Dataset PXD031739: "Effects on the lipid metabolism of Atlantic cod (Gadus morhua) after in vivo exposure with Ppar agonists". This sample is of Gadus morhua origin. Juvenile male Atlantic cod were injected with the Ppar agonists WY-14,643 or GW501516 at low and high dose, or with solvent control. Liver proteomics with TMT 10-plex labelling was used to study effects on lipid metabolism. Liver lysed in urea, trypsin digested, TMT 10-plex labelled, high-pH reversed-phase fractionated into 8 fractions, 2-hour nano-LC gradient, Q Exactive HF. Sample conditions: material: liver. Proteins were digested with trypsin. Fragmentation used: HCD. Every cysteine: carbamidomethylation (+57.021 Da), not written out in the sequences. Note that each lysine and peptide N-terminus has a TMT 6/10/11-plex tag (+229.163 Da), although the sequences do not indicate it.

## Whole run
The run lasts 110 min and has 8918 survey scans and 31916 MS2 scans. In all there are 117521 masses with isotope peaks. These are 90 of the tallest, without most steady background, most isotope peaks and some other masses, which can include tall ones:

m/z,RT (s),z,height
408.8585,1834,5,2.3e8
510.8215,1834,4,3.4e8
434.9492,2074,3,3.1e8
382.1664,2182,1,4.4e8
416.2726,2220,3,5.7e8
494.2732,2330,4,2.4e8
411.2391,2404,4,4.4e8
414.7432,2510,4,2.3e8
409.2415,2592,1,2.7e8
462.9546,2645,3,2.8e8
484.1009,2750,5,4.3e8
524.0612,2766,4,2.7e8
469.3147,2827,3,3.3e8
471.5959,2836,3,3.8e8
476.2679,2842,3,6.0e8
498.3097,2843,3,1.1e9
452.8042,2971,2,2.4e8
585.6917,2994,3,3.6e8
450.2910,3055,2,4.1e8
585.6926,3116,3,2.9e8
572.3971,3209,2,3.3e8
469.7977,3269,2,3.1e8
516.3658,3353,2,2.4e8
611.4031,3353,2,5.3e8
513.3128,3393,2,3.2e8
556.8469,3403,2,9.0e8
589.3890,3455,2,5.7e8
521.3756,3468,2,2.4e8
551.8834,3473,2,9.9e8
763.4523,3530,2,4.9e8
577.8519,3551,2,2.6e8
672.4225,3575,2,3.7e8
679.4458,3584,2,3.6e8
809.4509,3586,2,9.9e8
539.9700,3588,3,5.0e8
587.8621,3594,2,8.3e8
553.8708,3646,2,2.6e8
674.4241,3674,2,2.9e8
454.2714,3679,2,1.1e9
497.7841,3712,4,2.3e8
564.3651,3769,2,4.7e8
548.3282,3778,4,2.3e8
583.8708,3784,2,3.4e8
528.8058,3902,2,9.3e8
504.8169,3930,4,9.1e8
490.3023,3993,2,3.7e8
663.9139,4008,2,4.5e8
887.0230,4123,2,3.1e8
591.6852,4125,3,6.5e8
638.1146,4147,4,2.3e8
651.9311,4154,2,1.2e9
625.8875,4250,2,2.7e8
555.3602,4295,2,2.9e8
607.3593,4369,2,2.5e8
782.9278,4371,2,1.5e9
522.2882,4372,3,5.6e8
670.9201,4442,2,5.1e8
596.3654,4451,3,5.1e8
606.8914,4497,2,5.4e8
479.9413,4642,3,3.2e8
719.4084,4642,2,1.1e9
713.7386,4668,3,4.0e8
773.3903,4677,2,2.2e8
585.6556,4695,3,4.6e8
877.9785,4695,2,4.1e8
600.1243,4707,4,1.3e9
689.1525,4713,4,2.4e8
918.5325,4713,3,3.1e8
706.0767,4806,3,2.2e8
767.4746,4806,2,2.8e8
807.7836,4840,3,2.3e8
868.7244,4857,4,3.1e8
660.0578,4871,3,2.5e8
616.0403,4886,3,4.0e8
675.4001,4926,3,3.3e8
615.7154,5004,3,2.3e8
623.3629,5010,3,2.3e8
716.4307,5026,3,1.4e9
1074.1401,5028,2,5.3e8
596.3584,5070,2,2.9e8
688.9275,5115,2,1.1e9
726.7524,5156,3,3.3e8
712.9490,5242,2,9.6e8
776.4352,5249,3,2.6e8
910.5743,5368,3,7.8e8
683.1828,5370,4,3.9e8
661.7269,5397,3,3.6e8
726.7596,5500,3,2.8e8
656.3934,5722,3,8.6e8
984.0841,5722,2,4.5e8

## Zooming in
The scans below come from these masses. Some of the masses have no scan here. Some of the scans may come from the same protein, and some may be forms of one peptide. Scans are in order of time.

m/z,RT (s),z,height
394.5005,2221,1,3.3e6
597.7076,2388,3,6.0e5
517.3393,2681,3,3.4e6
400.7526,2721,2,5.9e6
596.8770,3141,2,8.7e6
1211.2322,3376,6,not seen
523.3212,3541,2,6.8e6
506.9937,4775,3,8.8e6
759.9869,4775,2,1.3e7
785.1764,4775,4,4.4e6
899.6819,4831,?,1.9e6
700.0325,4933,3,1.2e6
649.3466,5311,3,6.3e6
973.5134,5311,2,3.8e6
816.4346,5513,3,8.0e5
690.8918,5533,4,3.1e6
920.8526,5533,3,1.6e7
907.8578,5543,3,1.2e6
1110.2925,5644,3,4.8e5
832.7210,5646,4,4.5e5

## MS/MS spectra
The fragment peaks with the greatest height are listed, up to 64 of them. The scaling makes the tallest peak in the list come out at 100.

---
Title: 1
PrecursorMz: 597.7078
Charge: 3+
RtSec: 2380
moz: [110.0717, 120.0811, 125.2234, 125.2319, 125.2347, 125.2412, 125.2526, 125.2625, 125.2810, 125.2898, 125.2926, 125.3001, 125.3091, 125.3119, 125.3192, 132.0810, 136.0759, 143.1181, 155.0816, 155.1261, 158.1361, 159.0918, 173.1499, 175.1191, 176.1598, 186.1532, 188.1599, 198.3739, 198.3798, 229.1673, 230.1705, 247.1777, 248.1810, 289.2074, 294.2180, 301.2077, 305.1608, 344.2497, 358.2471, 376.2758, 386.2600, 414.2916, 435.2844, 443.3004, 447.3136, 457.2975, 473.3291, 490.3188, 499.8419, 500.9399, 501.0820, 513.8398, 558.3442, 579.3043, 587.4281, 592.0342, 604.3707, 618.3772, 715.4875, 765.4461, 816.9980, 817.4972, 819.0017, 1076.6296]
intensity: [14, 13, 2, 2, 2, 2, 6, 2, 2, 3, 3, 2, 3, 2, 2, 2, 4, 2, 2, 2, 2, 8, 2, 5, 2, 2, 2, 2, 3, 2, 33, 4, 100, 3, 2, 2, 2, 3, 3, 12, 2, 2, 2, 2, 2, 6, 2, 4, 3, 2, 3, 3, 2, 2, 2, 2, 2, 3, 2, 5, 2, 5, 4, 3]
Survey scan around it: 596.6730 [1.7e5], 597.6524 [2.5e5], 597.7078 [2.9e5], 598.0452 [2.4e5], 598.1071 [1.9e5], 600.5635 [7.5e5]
Rank 1: KQPTIFQNK
Posterior probability: 0.99
Protein: Small ribosomal subunit protein uS17 (LOC115529292, A0A8C5F4Y8)
What each peak is: 376.2758 (y1) | 490.3188 (y2) | 618.3772 (y3) | 765.4461 (y4) | 1076.6296 (y7) | 587.4281 (b1) | 294.2180 (b1++) | 715.4875 (b2) | 358.2471 (b2++) | 457.2975 (b4++) | 513.8398 (b5++) | 592.0342 (prec-NH3+++) | 120.0811 (immonium F) | 230.1705 (tag ion)

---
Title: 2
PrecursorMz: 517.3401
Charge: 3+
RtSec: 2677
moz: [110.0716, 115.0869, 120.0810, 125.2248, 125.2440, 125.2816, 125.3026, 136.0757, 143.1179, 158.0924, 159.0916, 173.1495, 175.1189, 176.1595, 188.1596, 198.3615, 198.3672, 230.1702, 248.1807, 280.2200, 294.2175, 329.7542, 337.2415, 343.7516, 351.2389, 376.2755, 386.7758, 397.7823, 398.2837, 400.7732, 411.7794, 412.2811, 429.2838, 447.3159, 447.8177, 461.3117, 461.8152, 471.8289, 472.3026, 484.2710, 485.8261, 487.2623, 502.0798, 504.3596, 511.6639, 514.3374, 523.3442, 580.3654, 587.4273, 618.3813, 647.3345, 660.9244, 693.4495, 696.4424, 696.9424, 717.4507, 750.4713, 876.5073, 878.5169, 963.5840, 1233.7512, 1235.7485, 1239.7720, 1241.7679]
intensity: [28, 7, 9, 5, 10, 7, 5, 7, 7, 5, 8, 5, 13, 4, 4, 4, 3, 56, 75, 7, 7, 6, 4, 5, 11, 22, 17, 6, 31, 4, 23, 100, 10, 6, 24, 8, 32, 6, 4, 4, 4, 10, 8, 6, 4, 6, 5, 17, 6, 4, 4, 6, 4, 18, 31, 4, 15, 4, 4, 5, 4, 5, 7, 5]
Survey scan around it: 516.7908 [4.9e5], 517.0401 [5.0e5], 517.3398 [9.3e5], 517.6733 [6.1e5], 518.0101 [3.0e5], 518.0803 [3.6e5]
Rank 1: KNVGLGFK
Posterior probability: 0.99
Protein: Small ribosomal subunit protein uS17 (LOC115529292, A0A8C5F4Y8)
What each peak is: 376.2755 (y1) | 523.3442 (y2) | 580.3654 (y3) | 693.4495 (y4) | 750.4713 (y5) | 963.5840 (y7) | 587.4273 (b1) | 294.2175 (b1++) | 351.2389 (b2++) | 400.7732 (b3++) | 429.2838 (b4++) | 485.8261 (b5++) | 514.3374 (b6++) | 511.6639 (prec-NH3+++) | 120.0810 (immonium F) | 230.1702 (tag ion)

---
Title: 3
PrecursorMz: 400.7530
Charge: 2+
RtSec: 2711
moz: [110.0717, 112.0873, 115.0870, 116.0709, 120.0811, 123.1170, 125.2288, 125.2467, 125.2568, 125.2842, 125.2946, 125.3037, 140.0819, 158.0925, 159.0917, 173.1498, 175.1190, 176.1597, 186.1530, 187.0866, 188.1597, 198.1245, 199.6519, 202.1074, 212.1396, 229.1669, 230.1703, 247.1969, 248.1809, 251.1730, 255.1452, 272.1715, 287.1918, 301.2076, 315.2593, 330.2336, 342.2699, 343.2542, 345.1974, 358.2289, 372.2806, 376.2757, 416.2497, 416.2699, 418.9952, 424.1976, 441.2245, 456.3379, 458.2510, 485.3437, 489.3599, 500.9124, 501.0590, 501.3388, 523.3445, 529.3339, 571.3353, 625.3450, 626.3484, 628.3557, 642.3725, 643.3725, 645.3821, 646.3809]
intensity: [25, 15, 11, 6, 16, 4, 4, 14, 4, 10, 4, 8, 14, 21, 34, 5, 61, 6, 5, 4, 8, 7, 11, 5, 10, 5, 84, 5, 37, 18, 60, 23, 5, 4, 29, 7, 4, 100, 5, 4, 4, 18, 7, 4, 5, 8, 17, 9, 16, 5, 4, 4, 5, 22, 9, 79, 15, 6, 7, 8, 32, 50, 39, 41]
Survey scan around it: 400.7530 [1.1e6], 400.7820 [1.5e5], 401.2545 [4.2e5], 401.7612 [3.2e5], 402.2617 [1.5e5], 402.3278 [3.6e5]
Rank 1: unidentified

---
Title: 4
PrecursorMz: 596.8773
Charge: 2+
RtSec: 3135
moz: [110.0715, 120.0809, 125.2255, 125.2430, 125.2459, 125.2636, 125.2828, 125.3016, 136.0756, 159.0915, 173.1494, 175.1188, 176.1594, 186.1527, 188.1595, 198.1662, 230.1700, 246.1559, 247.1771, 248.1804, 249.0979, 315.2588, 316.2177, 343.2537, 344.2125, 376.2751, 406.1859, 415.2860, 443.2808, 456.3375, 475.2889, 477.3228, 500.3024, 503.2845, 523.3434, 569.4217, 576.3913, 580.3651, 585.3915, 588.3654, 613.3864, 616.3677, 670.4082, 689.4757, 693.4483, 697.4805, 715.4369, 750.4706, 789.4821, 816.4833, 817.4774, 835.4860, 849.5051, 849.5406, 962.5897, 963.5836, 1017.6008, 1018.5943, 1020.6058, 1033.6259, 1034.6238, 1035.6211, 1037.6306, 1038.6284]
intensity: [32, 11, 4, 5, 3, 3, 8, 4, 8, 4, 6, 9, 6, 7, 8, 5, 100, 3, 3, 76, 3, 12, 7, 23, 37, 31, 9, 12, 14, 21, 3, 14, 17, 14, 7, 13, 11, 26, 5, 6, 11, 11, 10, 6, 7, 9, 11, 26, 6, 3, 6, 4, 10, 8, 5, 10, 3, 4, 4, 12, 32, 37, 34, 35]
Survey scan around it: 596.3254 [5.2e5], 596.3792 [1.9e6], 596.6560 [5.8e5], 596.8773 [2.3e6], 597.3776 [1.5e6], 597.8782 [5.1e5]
Compared with scan 2, this peptide measures about 357.26 Da lighter. Shared peaks include scan 2's y1, y2, y3, y4 and y5.
Rank 1: NVGLGFK
Posterior probability: 0.99
Protein: Small ribosomal subunit protein uS17 (LOC115529292, A0A8C5F4Y8)
What each peak is: 376.2751 (y1) | 523.3434 (y2) | 580.3651 (y3) | 693.4483 (y4) | 750.4706 (y5) | 849.5406 (y6) | 344.2125 (b1) | 443.2808 (b2) | 500.3024 (b3) | 613.3864 (b4) | 670.4082 (b5) | 817.4774 (b6) | 316.2177 (a1) | 415.2860 (a2) | 585.3915 (a4) | 789.4821 (a6) | 588.3654 (prec-NH3++) | 120.0809 (immonium F) | 230.1700 (tag ion)

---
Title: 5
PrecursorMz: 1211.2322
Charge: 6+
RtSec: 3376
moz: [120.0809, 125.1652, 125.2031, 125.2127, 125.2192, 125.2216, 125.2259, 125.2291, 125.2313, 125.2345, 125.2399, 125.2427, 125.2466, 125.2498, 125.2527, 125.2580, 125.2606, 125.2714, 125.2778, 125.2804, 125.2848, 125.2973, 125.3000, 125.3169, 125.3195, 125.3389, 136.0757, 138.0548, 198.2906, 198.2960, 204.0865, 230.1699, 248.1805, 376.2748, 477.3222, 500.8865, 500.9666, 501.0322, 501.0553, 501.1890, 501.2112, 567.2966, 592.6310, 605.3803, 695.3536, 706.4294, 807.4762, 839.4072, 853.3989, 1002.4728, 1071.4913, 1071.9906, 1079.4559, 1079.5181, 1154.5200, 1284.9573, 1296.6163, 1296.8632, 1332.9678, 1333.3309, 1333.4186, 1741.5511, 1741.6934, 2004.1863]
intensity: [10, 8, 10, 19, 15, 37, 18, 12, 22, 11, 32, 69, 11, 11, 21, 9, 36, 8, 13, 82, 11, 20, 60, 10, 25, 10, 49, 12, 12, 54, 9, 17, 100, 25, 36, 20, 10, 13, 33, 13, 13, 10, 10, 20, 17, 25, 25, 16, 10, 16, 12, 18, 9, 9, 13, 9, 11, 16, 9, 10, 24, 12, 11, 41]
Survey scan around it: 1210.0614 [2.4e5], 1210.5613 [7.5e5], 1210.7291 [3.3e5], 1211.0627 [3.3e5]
Rank 1: no peptide assigned

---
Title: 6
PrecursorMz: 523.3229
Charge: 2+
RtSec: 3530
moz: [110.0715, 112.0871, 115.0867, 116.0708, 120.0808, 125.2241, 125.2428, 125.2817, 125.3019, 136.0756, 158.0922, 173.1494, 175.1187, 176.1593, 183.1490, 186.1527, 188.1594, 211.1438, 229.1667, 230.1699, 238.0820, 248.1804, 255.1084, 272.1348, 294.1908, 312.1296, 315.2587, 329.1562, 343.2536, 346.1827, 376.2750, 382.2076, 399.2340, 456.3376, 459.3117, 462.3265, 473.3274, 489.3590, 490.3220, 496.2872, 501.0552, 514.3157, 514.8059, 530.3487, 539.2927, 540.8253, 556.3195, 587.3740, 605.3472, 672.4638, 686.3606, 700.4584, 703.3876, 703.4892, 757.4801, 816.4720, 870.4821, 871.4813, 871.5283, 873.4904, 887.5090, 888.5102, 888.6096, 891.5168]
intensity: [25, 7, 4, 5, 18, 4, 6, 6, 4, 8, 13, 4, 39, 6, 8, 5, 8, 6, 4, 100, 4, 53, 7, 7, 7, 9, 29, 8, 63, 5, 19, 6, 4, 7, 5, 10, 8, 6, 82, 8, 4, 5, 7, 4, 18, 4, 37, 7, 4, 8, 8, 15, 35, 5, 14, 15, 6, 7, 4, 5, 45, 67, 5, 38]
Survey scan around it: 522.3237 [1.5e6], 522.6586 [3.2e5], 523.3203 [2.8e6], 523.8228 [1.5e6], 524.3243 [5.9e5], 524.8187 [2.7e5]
Rank 1: LFPLGNR
Posterior probability: 0.99
Protein: Cytochrome P450 3A30-like (LOC115551868, A0A8C5FTJ2)
What each peak is: 175.1187 (y1) | 346.1827 (y3) | 556.3195 (y5) | 703.3876 (y6) | 343.2536 (b1) | 490.3220 (b2) | 587.3740 (b3) | 700.4584 (b4) | 757.4801 (b5) | 871.5283 (b6) | 158.0922 (y1-NH3) | 272.1348 (y2-NH3) | 329.1562 (y3-NH3) | 539.2927 (y5-NH3) | 686.3606 (y6-NH3) | 315.2587 (a1) | 462.3265 (a2) | 672.4638 (a4) | 514.3157 (prec-H2O++) | 514.8059 (prec-NH3++) | 183.1490 (int PL-CO) | 211.1438 (int PL) | 382.2076 (int PLGN) | 112.0871 (immonium R-NH3) | 120.0808 (immonium F) | 230.1699 (tag ion)

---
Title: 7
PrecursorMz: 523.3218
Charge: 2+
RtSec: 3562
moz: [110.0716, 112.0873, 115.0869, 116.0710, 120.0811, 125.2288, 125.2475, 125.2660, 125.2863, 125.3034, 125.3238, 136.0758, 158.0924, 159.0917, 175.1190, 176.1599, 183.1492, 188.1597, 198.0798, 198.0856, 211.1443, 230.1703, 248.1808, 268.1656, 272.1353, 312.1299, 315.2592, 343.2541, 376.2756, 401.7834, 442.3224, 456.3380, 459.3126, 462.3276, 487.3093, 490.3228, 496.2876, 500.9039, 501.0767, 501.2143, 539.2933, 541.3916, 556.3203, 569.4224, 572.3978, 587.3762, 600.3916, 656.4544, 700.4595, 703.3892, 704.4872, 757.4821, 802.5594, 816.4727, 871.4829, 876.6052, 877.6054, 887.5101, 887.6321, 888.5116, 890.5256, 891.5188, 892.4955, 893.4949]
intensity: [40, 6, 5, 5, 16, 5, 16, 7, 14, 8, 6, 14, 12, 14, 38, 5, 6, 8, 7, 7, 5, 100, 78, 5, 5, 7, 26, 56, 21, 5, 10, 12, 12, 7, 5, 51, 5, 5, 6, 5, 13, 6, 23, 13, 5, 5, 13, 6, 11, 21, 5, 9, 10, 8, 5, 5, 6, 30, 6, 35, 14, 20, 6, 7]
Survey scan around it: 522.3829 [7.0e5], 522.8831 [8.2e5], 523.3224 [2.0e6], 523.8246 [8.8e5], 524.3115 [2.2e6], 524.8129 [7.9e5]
Same precursor as scan 6. The peaks in common include that scan's b1, b2, b3, b4, b5, y1, y5 and y6.
Rank 1: LFPLGNR
Posterior probability: 0.98
Protein: Cytochrome P450 3A30-like (LOC115551868, A0A8C5FTJ2)
What each peak is: 175.1190 (y1) | 556.3203 (y5) | 703.3892 (y6) | 343.2541 (b1) | 490.3228 (b2) | 587.3762 (b3) | 700.4595 (b4) | 757.4821 (b5) | 158.0924 (y1-NH3) | 272.1353 (y2-NH3) | 539.2933 (y5-NH3) | 315.2592 (a1) | 462.3276 (a2) | 268.1656 (int PLG) | 112.0873 (immonium R-NH3) | 120.0811 (immonium F) | 230.1703 (tag ion)

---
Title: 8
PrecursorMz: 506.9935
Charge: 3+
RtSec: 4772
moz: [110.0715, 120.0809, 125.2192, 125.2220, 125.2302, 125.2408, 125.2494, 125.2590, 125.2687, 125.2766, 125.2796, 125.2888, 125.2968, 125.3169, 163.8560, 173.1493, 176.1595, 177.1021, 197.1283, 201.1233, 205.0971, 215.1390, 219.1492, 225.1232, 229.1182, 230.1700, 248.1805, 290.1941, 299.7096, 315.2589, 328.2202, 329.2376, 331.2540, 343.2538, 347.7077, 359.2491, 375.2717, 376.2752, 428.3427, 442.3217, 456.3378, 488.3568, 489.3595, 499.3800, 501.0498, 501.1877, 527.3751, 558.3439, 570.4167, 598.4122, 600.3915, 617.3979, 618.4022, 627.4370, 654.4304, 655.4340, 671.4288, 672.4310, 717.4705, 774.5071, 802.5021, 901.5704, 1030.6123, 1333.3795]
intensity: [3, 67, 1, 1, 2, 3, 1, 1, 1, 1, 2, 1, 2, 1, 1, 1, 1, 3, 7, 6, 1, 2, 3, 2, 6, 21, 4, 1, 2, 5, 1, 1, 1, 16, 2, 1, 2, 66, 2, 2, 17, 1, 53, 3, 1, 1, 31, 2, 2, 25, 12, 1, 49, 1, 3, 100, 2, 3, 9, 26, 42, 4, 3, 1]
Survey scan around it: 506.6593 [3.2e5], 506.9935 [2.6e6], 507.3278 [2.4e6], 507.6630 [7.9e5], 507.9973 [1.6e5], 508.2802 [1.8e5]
Rank 1: LLAAGFVELK
Posterior probability: 0.99
Protein: Aspartyl aminopeptidase (A0A8C5BBU2)
What each peak is: 376.2752 (y1) | 489.3595 (y2) | 618.4022 (y3) | 717.4705 (y4) | 343.2538 (b1) | 456.3378 (b2) | 527.3751 (b3) | 598.4122 (b4) | 655.4340 (b5) | 802.5021 (b6) | 901.5704 (b7) | 1030.6123 (b8) | 359.2491 (y1-NH3) | 600.3915 (y3-H2O) | 315.2589 (a1) | 428.3427 (a2) | 499.3800 (a3) | 570.4167 (a4) | 627.4370 (a5) | 774.5071 (a6) | 177.1021 (int GF-CO) | 201.1233 (int VE-CO) | 205.0971 (int GF) | 229.1182 (int VE) | 120.0809 (immonium F) | 230.1700 (tag ion)

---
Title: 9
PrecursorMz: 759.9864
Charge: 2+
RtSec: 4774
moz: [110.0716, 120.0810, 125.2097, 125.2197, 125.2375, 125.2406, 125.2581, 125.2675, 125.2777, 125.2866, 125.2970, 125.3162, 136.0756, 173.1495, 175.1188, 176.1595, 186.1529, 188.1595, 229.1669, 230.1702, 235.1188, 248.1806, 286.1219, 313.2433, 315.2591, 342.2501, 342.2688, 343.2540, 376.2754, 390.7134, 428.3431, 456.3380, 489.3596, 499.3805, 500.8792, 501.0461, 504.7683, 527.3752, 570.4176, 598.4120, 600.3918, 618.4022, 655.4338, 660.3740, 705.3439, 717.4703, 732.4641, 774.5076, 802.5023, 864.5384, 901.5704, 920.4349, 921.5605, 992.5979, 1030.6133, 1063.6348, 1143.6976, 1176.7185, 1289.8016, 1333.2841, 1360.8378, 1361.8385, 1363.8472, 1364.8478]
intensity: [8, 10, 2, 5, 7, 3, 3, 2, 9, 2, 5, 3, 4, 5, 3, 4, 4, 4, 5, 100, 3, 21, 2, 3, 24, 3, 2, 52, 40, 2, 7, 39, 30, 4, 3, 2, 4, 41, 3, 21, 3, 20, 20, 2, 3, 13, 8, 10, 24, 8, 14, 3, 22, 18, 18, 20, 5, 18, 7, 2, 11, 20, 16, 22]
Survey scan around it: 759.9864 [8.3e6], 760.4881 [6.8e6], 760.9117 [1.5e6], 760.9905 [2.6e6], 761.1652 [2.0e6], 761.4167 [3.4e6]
Same neutral mass as scan 8, at another charge and at about the same time. Shared peaks include that scan's b5, b6, b7, b8, y1, y2, y3 and y4.
Rank 1: LLAAGFVELK
Posterior probability: 0.99
Protein: Aspartyl aminopeptidase (A0A8C5BBU2)
What each peak is: 376.2754 (y1) | 489.3596 (y2) | 618.4022 (y3) | 717.4703 (y4) | 864.5384 (y5) | 921.5605 (y6) | 992.5979 (y7) | 1063.6348 (y8) | 1176.7185 (y9) | 343.2540 (b1) | 456.3380 (b2) | 527.3752 (b3) | 598.4120 (b4) | 655.4338 (b5) | 802.5023 (b6) | 901.5704 (b7) | 1030.6133 (b8) | 1143.6976 (b9) | 600.3918 (y3-H2O) | 315.2591 (a1) | 428.3431 (a2) | 499.3805 (a3) | 570.4176 (a4) | 774.5076 (a6) | 120.0810 (immonium F) | 230.1702 (tag ion)

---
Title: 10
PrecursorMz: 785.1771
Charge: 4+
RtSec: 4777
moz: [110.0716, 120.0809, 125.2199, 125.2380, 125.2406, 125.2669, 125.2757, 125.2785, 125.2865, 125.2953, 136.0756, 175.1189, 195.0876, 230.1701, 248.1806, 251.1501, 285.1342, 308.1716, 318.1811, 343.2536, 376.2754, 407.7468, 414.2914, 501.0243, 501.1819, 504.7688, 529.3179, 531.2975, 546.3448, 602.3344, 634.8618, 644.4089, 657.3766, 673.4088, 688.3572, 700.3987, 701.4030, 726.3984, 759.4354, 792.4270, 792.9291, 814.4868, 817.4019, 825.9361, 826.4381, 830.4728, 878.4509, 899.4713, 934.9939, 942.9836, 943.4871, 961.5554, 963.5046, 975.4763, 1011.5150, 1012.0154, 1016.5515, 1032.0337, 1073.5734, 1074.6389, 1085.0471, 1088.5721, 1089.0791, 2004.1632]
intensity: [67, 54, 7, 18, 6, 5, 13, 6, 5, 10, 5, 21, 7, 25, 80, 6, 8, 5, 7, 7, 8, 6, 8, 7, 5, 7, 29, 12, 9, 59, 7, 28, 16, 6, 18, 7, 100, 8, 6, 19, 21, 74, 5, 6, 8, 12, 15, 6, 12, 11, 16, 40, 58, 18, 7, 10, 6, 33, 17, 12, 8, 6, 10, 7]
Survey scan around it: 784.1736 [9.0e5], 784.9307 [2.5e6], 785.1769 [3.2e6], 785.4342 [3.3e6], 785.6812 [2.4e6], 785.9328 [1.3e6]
Rank 1: unidentified

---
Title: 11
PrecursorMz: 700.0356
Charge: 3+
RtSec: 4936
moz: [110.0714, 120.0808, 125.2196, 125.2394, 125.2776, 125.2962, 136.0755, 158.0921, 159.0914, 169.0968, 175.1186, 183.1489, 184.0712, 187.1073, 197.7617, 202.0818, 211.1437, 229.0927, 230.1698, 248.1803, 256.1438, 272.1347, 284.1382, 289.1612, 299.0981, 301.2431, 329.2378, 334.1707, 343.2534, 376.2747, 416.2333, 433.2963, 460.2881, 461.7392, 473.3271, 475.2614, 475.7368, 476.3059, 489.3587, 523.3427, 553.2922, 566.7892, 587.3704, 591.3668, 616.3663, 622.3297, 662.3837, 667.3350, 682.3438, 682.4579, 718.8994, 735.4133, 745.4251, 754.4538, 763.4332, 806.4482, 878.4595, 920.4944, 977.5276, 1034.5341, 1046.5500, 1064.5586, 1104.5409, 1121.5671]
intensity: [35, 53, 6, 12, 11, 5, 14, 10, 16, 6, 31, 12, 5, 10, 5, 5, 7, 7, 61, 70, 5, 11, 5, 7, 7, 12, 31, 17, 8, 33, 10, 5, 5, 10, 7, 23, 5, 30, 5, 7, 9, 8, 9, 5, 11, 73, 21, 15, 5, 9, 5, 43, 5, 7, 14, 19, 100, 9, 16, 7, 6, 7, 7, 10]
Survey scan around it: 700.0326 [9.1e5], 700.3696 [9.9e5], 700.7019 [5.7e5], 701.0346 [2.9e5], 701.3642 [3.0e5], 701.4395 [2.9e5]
Rank 1: VFWTDVSNNAIFSVNR
Posterior probability: 0.99
Protein: Low density lipoprotein receptor a (ldlra, A0A8C5A4S8)
What each peak is: 175.1186 (y1) | 289.1612 (y2) | 475.2614 (y4) | 622.3297 (y5) | 735.4133 (y6) | 806.4482 (y7) | 920.4944 (y8) | 1034.5341 (y9) | 1121.5671 (y10) | 329.2378 (b1) | 476.3059 (b2) | 662.3837 (b3) | 763.4332 (b4) | 878.4595 (b5) | 977.5276 (b6) | 1064.5586 (b7) | 158.0921 (y1-NH3) | 272.1347 (y2-NH3) | 1104.5409 (y10-NH3) | 745.4251 (b4-H2O) | 1046.5500 (b7-H2O) | 301.2431 (a1) | 169.0968 (int VS-H2O) | 184.0712 (int SN-H2O) | 187.1073 (int VS) | 202.0818 (int SN) | 229.0927 (int NN) | 120.0808 (immonium F) | 159.0914 (immonium W) | 230.1698 (tag ion)

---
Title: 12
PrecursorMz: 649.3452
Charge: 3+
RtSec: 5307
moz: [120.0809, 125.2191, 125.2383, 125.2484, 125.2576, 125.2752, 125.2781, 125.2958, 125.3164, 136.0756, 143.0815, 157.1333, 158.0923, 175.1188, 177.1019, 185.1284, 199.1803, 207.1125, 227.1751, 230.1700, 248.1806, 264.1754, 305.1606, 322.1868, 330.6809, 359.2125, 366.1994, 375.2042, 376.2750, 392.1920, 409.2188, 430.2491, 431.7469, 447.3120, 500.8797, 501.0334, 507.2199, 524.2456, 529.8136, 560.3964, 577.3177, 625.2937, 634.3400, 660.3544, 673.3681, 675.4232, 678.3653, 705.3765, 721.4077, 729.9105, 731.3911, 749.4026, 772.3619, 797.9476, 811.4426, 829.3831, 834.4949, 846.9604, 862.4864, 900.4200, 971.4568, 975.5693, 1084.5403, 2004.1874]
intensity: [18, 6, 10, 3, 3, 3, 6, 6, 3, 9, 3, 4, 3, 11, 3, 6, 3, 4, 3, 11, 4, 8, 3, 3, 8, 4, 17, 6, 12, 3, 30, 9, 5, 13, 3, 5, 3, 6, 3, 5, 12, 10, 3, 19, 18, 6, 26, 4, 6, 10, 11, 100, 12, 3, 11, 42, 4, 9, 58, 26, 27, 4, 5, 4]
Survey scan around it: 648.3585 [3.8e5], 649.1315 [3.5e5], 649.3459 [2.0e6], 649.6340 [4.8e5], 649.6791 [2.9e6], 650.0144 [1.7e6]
Rank 1: EAFTALLAAGFTDSFR
Posterior probability: 0.99
Protein: DNA repair nuclease/redox regulator APEX1 (apex1, A0A8C4Z6S5)
What each peak is: 175.1188 (y1) | 322.1868 (y2) | 409.2188 (y3) | 524.2456 (y4) | 625.2937 (y5) | 772.3619 (y6) | 829.3831 (y7) | 900.4200 (y8) | 971.4568 (y9) | 1084.5403 (y10) | 359.2125 (b1) | 430.2491 (b2) | 577.3177 (b3) | 678.3653 (b4) | 749.4026 (b5) | 862.4864 (b6) | 975.5693 (b7) | 158.0923 (y1-NH3) | 305.1606 (y2-NH3) | 392.1920 (y3-NH3) | 507.2199 (y4-NH3) | 660.3544 (b4-H2O) | 731.3911 (b5-H2O) | 721.4077 (a5) | 834.4949 (a6) | 143.0815 (int AA) | 157.1333 (int AL-CO) | 185.1284 (int AL) | 199.1803 (int LL-CO) | 227.1751 (int LL) | 120.0809 (immonium F) | 230.1700 (tag ion)

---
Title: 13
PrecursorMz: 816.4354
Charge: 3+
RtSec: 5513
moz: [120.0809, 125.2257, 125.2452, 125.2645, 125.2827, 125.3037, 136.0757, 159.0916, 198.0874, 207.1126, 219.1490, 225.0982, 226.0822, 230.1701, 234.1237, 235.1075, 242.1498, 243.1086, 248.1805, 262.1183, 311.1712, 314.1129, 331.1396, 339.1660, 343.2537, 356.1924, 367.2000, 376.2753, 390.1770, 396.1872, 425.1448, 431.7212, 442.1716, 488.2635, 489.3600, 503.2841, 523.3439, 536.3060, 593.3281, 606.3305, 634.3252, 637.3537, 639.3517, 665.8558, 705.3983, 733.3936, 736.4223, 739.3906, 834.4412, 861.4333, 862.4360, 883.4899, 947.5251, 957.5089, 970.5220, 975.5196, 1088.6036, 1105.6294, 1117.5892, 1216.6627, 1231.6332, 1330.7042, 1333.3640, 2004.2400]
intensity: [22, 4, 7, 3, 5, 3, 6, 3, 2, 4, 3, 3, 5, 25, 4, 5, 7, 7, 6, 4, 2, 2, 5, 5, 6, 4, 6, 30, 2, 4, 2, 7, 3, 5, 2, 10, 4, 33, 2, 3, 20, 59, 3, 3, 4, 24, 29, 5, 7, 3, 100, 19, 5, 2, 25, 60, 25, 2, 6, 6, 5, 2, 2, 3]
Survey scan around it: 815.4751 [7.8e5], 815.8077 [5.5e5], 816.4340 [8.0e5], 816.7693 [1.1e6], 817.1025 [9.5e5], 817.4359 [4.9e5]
Rank 1: LCMVEILQNFSFVTCK
Posterior probability: 0.99
Protein: Cytochrome P450 3A30-like (LOC115551868, A0A8C5FTJ2)
What each peak is: 376.2753 (y1) | 536.3060 (y2) | 637.3537 (y3) | 736.4223 (y4) | 883.4899 (y5) | 970.5220 (y6) | 1117.5892 (y7) | 1231.6332 (y8) | 343.2537 (b1) | 503.2841 (b2) | 634.3252 (b3) | 733.3936 (b4) | 862.4360 (b5) | 975.5196 (b6) | 1088.6036 (b7) | 1216.6627 (b8) | 1330.7042 (b9) | 957.5089 (b6-H2O) | 606.3305 (a3) | 705.3983 (a4) | 834.4412 (a5) | 947.5251 (a6) | 207.1126 (int FS-CO) | 234.1237 (int NF-CO) | 235.1075 (int FS) | 242.1498 (int LQ) | 243.1086 (int QN) | 262.1183 (int NF) | 356.1924 (int LQN) | 390.1770 (int QNF) | 120.0809 (immonium F) | 230.1701 (tag ion)

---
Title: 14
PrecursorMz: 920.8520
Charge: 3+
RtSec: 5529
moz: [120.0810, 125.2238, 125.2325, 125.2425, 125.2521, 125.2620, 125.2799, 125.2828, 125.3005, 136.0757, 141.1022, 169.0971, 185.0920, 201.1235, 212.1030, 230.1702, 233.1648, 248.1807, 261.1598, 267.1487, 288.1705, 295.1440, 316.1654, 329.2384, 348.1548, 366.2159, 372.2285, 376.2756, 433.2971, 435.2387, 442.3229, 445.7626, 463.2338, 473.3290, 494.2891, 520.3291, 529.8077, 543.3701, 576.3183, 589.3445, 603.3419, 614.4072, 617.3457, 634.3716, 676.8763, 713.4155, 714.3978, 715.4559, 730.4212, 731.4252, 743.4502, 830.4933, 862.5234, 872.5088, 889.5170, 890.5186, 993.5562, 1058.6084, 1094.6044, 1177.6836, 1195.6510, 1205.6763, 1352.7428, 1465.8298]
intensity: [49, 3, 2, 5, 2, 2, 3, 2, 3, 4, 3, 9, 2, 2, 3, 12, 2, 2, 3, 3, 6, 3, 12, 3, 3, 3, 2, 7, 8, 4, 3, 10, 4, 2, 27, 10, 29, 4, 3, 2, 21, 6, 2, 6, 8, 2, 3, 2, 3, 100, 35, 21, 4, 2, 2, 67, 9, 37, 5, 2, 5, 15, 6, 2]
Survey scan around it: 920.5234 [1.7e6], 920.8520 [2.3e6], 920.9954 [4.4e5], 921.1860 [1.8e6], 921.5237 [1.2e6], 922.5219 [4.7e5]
Rank 1: VITAEFPAFFLVTTYVPNSGK with an M+1 precursor
Posterior probability: 0.99
Protein: DNA repair nuclease/redox regulator APEX1 (apex1, A0A8C4Z6S5)
What each peak is: 376.2756 (y1) | 433.2971 (y2) | 520.3291 (y3) | 634.3716 (y4) | 731.4252 (y5) | 366.2159 (y5++) | 830.4933 (y6) | 993.5562 (y7) | 1094.6044 (y8) | 1195.6510 (y9) | 329.2384 (b1) | 442.3229 (b2) | 543.3701 (b3) | 614.4072 (b4) | 743.4502 (b5) | 890.5186 (b6) | 1058.6084 (b8) | 1205.6763 (b9) | 1352.7428 (b10) | 1465.8298 (b11) | 617.3457 (y4-NH3) | 713.4155 (y5-H2O) | 714.3978 (y5-NH3) | 872.5088 (b6-H2O) | 715.4559 (a5) | 862.5234 (a6) | 1177.6836 (a9) | 141.1022 (int PA-CO) | 169.0971 (int PA) | 201.1235 (int VT) | 212.1030 (int PN) | 233.1648 (int FL-CO) | 261.1598 (int FL) | 267.1487 (int FF-CO) | 295.1440 (int FF) | 316.1654 (int FPA) | 348.1548 (int AEF) | 463.2338 (int FPAF) | 576.3183 (int PAFFL) | 120.0810 (immonium F) | 136.0757 (immonium Y) | 230.1702 (tag ion)

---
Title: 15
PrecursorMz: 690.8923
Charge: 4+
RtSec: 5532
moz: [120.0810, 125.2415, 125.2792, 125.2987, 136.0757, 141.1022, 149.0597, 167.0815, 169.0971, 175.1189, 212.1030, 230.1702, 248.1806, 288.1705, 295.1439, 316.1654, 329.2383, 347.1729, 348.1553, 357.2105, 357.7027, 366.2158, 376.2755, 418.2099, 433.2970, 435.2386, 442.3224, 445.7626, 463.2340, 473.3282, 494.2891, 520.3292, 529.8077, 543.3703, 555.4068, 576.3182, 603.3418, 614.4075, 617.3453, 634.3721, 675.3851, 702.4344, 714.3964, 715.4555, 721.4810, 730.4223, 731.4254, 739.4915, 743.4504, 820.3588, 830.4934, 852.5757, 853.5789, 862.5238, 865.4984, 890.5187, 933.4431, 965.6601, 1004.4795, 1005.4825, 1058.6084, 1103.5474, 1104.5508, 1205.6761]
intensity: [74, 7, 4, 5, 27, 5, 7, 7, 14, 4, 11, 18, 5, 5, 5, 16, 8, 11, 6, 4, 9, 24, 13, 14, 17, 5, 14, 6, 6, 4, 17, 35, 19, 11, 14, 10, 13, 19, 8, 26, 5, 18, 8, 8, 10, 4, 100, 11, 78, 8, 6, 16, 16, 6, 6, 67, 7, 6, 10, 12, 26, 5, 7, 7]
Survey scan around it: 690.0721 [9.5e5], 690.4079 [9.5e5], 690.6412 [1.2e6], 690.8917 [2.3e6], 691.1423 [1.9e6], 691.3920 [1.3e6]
Rank 1: VITAEFPAFFLVTTYVPNSGK with an M+1 precursor
Posterior probability: 0.99
Protein: DNA repair nuclease/redox regulator APEX1 (apex1, A0A8C4Z6S5)
What each peak is: 376.2755 (y1) | 433.2970 (y2) | 520.3292 (y3) | 634.3721 (y4) | 731.4254 (y5) | 366.2158 (y5++) | 830.4934 (y6) | 329.2383 (b1) | 442.3224 (b2) | 543.3703 (b3) | 614.4075 (b4) | 743.4504 (b5) | 890.5187 (b6) | 1058.6084 (b8) | 1205.6761 (b9) | 617.3453 (y4-NH3) | 714.3964 (y5-NH3) | 357.2105 (y5-H2O++) | 357.7027 (y5-NH3++) | 715.4555 (a5) | 862.5238 (a6) | 141.1022 (int PA-CO) | 169.0971 (int PA) | 212.1030 (int PN) | 295.1439 (int FF) | 316.1654 (int FPA) | 348.1553 (int AEF) | 463.2340 (int FPAF) | 576.3182 (int PAFFL) | 675.3851 (int PAFFLV) | 120.0810 (immonium F) | 136.0757 (immonium Y) | 230.1702 (tag ion)

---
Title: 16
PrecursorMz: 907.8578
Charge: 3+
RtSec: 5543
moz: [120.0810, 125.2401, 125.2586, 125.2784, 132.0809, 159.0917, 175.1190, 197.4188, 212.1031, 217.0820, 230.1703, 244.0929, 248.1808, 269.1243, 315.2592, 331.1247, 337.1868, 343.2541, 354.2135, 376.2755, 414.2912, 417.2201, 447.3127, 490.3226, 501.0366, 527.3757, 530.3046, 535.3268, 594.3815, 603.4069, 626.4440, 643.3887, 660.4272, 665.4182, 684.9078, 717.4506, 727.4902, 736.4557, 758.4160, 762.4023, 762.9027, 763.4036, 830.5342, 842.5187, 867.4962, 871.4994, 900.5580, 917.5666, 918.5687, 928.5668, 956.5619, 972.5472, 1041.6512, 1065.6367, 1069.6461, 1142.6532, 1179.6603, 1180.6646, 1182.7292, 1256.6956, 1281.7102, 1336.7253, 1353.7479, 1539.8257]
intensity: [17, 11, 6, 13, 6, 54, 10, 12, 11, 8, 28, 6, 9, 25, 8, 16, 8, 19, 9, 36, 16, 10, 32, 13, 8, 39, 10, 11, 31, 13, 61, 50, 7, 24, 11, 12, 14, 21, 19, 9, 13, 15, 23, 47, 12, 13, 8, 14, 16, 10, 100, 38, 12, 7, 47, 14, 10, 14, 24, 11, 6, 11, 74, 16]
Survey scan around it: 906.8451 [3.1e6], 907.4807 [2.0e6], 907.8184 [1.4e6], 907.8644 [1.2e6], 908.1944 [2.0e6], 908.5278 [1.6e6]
Rank 1: IALVTDNIIWPNGITLDLLNQR
Posterior probability: 0.99
Protein: Low density lipoprotein receptor a (ldlra, A0A8C5A4S8)
What each peak is: 175.1190 (y1) | 417.2201 (y3) | 530.3046 (y4) | 643.3887 (y5) | 758.4160 (y6) | 871.4994 (y7) | 972.5472 (y8) | 1142.6532 (y10) | 1256.6956 (y11) | 1353.7479 (y12) | 1539.8257 (y13) | 343.2541 (b1) | 414.2912 (b2) | 527.3757 (b3) | 626.4440 (b4) | 727.4902 (b5) | 842.5187 (b6) | 956.5619 (b7) | 1069.6461 (b8) | 1182.7292 (b9) | 1336.7253 (y12-NH3) | 315.2592 (a1) | 928.5668 (a7) | 1041.6512 (a8) | 212.1031 (int PN) | 217.0820 (int TD) | 269.1243 (int PNG) | 331.1247 (int TDN) | 159.0917 (immonium W) | 230.1703 (tag ion)
Looks chimeric with: LFIGGLSFDTNEESLMAAFAK (3+, m/z 907.15): 376.2755 (y1) | 447.3127 (y2) | 490.3226 (b2) | 594.3815 (y3) | 603.4069 (b3) | 660.4272 (b4) | 665.4182 (y4) | 717.4506 (b5) | 736.4557 (y5) | 830.5342 (b6) | 867.4962 (y6) | 917.5666 (b7) | 1179.6603 (b9)

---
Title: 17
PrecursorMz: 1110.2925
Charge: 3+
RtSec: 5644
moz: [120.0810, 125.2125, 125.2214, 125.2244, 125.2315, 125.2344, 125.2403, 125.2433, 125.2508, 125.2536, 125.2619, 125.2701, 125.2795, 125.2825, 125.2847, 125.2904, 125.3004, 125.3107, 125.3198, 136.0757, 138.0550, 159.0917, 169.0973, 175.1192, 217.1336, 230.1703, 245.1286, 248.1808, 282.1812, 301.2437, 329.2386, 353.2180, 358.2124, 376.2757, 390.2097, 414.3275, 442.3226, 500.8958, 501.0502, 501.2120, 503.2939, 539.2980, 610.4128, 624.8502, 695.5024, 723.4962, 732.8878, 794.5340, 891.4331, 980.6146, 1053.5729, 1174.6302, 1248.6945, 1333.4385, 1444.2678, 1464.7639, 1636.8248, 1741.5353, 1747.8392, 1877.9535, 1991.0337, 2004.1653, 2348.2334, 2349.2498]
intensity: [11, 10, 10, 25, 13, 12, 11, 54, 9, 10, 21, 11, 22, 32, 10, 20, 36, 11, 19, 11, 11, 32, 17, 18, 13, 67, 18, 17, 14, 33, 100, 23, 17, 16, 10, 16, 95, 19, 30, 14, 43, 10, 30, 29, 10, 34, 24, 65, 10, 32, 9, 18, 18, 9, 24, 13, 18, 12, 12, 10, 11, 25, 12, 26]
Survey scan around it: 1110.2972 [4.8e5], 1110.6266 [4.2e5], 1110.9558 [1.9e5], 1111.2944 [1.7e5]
Rank 1: VIPAIAWPFLLLQGDTDKLCDISGAR with an M+1 precursor
Posterior probability: 0.99
Protein: Monoglyceride lipase (A0A8C5BBG5)
What each peak is: 175.1192 (y1) | 390.2097 (y4) | 503.2939 (y5) | 891.4331 (y8) | 1248.6945 (y9) | 624.8502 (y9++) | 1464.7639 (y11) | 732.8878 (y11++) | 1636.8248 (y13) | 1877.9535 (y15) | 1991.0337 (y16) | 2348.2334 (y19) | 1174.6302 (y19++) | 329.2386 (b1) | 442.3226 (b2) | 610.4128 (b4) | 723.4962 (b5) | 794.5340 (b6) | 980.6146 (b7) | 1747.8392 (y14-NH3) | 301.2437 (a1) | 414.3275 (a2) | 695.5024 (a5) | 169.0973 (int PA) | 217.1336 (int PF-CO) | 245.1286 (int PF) | 282.1812 (int IPA) | 353.2180 (int PAIA) | 358.2124 (int PFL) | 539.2980 (int PAIAW) | 120.0810 (immonium F) | 159.0917 (immonium W) | 230.1703 (tag ion) | 2349.2498 (y19 isotope)

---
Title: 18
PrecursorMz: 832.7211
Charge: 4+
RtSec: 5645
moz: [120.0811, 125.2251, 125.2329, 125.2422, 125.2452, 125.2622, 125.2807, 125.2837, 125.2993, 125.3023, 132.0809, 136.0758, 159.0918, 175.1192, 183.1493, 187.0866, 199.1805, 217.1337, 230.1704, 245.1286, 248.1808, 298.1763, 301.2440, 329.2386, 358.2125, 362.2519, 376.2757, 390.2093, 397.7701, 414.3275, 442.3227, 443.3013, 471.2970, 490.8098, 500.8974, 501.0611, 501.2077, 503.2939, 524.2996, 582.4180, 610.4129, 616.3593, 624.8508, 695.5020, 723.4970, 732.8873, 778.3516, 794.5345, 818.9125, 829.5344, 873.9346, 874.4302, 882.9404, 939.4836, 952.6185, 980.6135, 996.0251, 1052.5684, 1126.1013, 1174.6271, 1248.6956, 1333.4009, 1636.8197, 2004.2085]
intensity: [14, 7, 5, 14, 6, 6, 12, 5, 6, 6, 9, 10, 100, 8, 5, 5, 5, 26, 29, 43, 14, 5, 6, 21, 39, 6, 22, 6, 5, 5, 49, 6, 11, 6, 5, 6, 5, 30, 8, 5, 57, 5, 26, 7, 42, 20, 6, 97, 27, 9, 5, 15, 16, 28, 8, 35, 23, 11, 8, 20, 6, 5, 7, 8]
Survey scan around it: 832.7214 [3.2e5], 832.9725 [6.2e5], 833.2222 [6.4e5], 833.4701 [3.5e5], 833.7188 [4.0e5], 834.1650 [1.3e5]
Rank 1: VIPAIAWPFLLLQGDTDKLCDISGAR
Posterior probability: 0.99
Protein: Monoglyceride lipase (A0A8C5BBG5)
What each peak is: 175.1192 (y1) | 390.2093 (y4) | 503.2939 (y5) | 778.3516 (y7) | 1248.6956 (y9) | 624.8508 (y9++) | 732.8873 (y11++) | 1636.8197 (y13) | 818.9125 (y13++) | 882.9404 (y14++) | 939.4836 (y15++) | 996.0251 (y16++) | 1052.5684 (y17++) | 1126.1013 (y18++) | 1174.6271 (y19++) | 329.2386 (b1) | 442.3227 (b2) | 610.4129 (b4) | 723.4970 (b5) | 794.5345 (b6) | 980.6135 (b7) | 873.9346 (y14-H2O++) | 874.4302 (y14-NH3++) | 301.2440 (a1) | 414.3275 (a2) | 582.4180 (a4) | 695.5020 (a5) | 952.6185 (a7) | 217.1337 (int PF-CO) | 245.1286 (int PF) | 358.2125 (int PFL) | 471.2970 (int PFLL) | 120.0811 (immonium F) | 159.0918 (immonium W) | 230.1704 (tag ion)

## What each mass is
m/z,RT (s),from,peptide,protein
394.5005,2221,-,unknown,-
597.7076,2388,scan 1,KQPTIFQNK,Small ribosomal subunit protein uS17 (A0A8C5F4Y8)
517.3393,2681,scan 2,KNVGLGFK,Small ribosomal subunit protein uS17 (A0A8C5F4Y8)
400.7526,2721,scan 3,unknown,-
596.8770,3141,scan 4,NVGLGFK,Small ribosomal subunit protein uS17 (A0A8C5F4Y8)
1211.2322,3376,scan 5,unknown,-
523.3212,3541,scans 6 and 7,LFPLGNR,Cytochrome P450 3A30-like (A0A8C5FTJ2)
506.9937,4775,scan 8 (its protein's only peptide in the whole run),LLAAGFVELK,Aspartyl aminopeptidase (A0A8C5BBU2) (rests on one peptide)
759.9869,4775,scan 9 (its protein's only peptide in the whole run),LLAAGFVELK,Aspartyl aminopeptidase (A0A8C5BBU2) (rests on one peptide)
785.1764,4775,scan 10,unknown,-
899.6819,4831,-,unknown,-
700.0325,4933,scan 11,VFWTDVSNNAIFSVNR,ldlra
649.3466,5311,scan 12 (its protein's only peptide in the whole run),EAFTALLAAGFTDSFR,apex1 (rests on one peptide)
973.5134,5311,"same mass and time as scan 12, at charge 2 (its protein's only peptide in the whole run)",EAFTALLAAGFTDSFR,apex1 (rests on one peptide)
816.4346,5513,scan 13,LCMVEILQNFSFVTCK,Cytochrome P450 3A30-like (A0A8C5FTJ2)
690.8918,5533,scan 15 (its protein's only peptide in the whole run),VITAEFPAFFLVTTYVPNSGK with an M+1 precursor,apex1 (rests on one peptide)
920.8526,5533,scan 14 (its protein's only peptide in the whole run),VITAEFPAFFLVTTYVPNSGK with an M+1 precursor,apex1 (rests on one peptide)
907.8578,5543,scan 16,IALVTDNIIWPNGITLDLLNQR,ldlra
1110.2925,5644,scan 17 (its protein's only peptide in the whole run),VIPAIAWPFLLLQGDTDKLCDISGAR with an M+1 precursor,Monoglyceride lipase (A0A8C5BBG5) (rests on one peptide)
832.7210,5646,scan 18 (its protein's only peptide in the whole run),VIPAIAWPFLLLQGDTDKLCDISGAR,Monoglyceride lipase (A0A8C5BBG5) (rests on one peptide)

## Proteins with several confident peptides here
- Scans 1, 2 and 4: 3 peptides of Small ribosomal subunit protein uS17 (LOC115529292, A0A8C5F4Y8). These scans cover residues 12-20 and 41-48 of its 165 residues.
- Scans 6, 7 and 13: 2 peptides of Cytochrome P450 3A30-like (LOC115551868, A0A8C5FTJ2). These scans cover residues 410-416 and 498-513 of its 542 residues.
- Scans 11 and 16: 2 peptides of Low density lipoprotein receptor a (ldlra, A0A8C5A4S8). These scans cover residues 553-574 and 618-633 of its 924 residues.
- Scans 12, 14 and 15: 2 peptides of DNA repair nuclease/redox regulator APEX1 (apex1, A0A8C4Z6S5). These scans cover residues 150-170 and 231-246 of its 310 residues.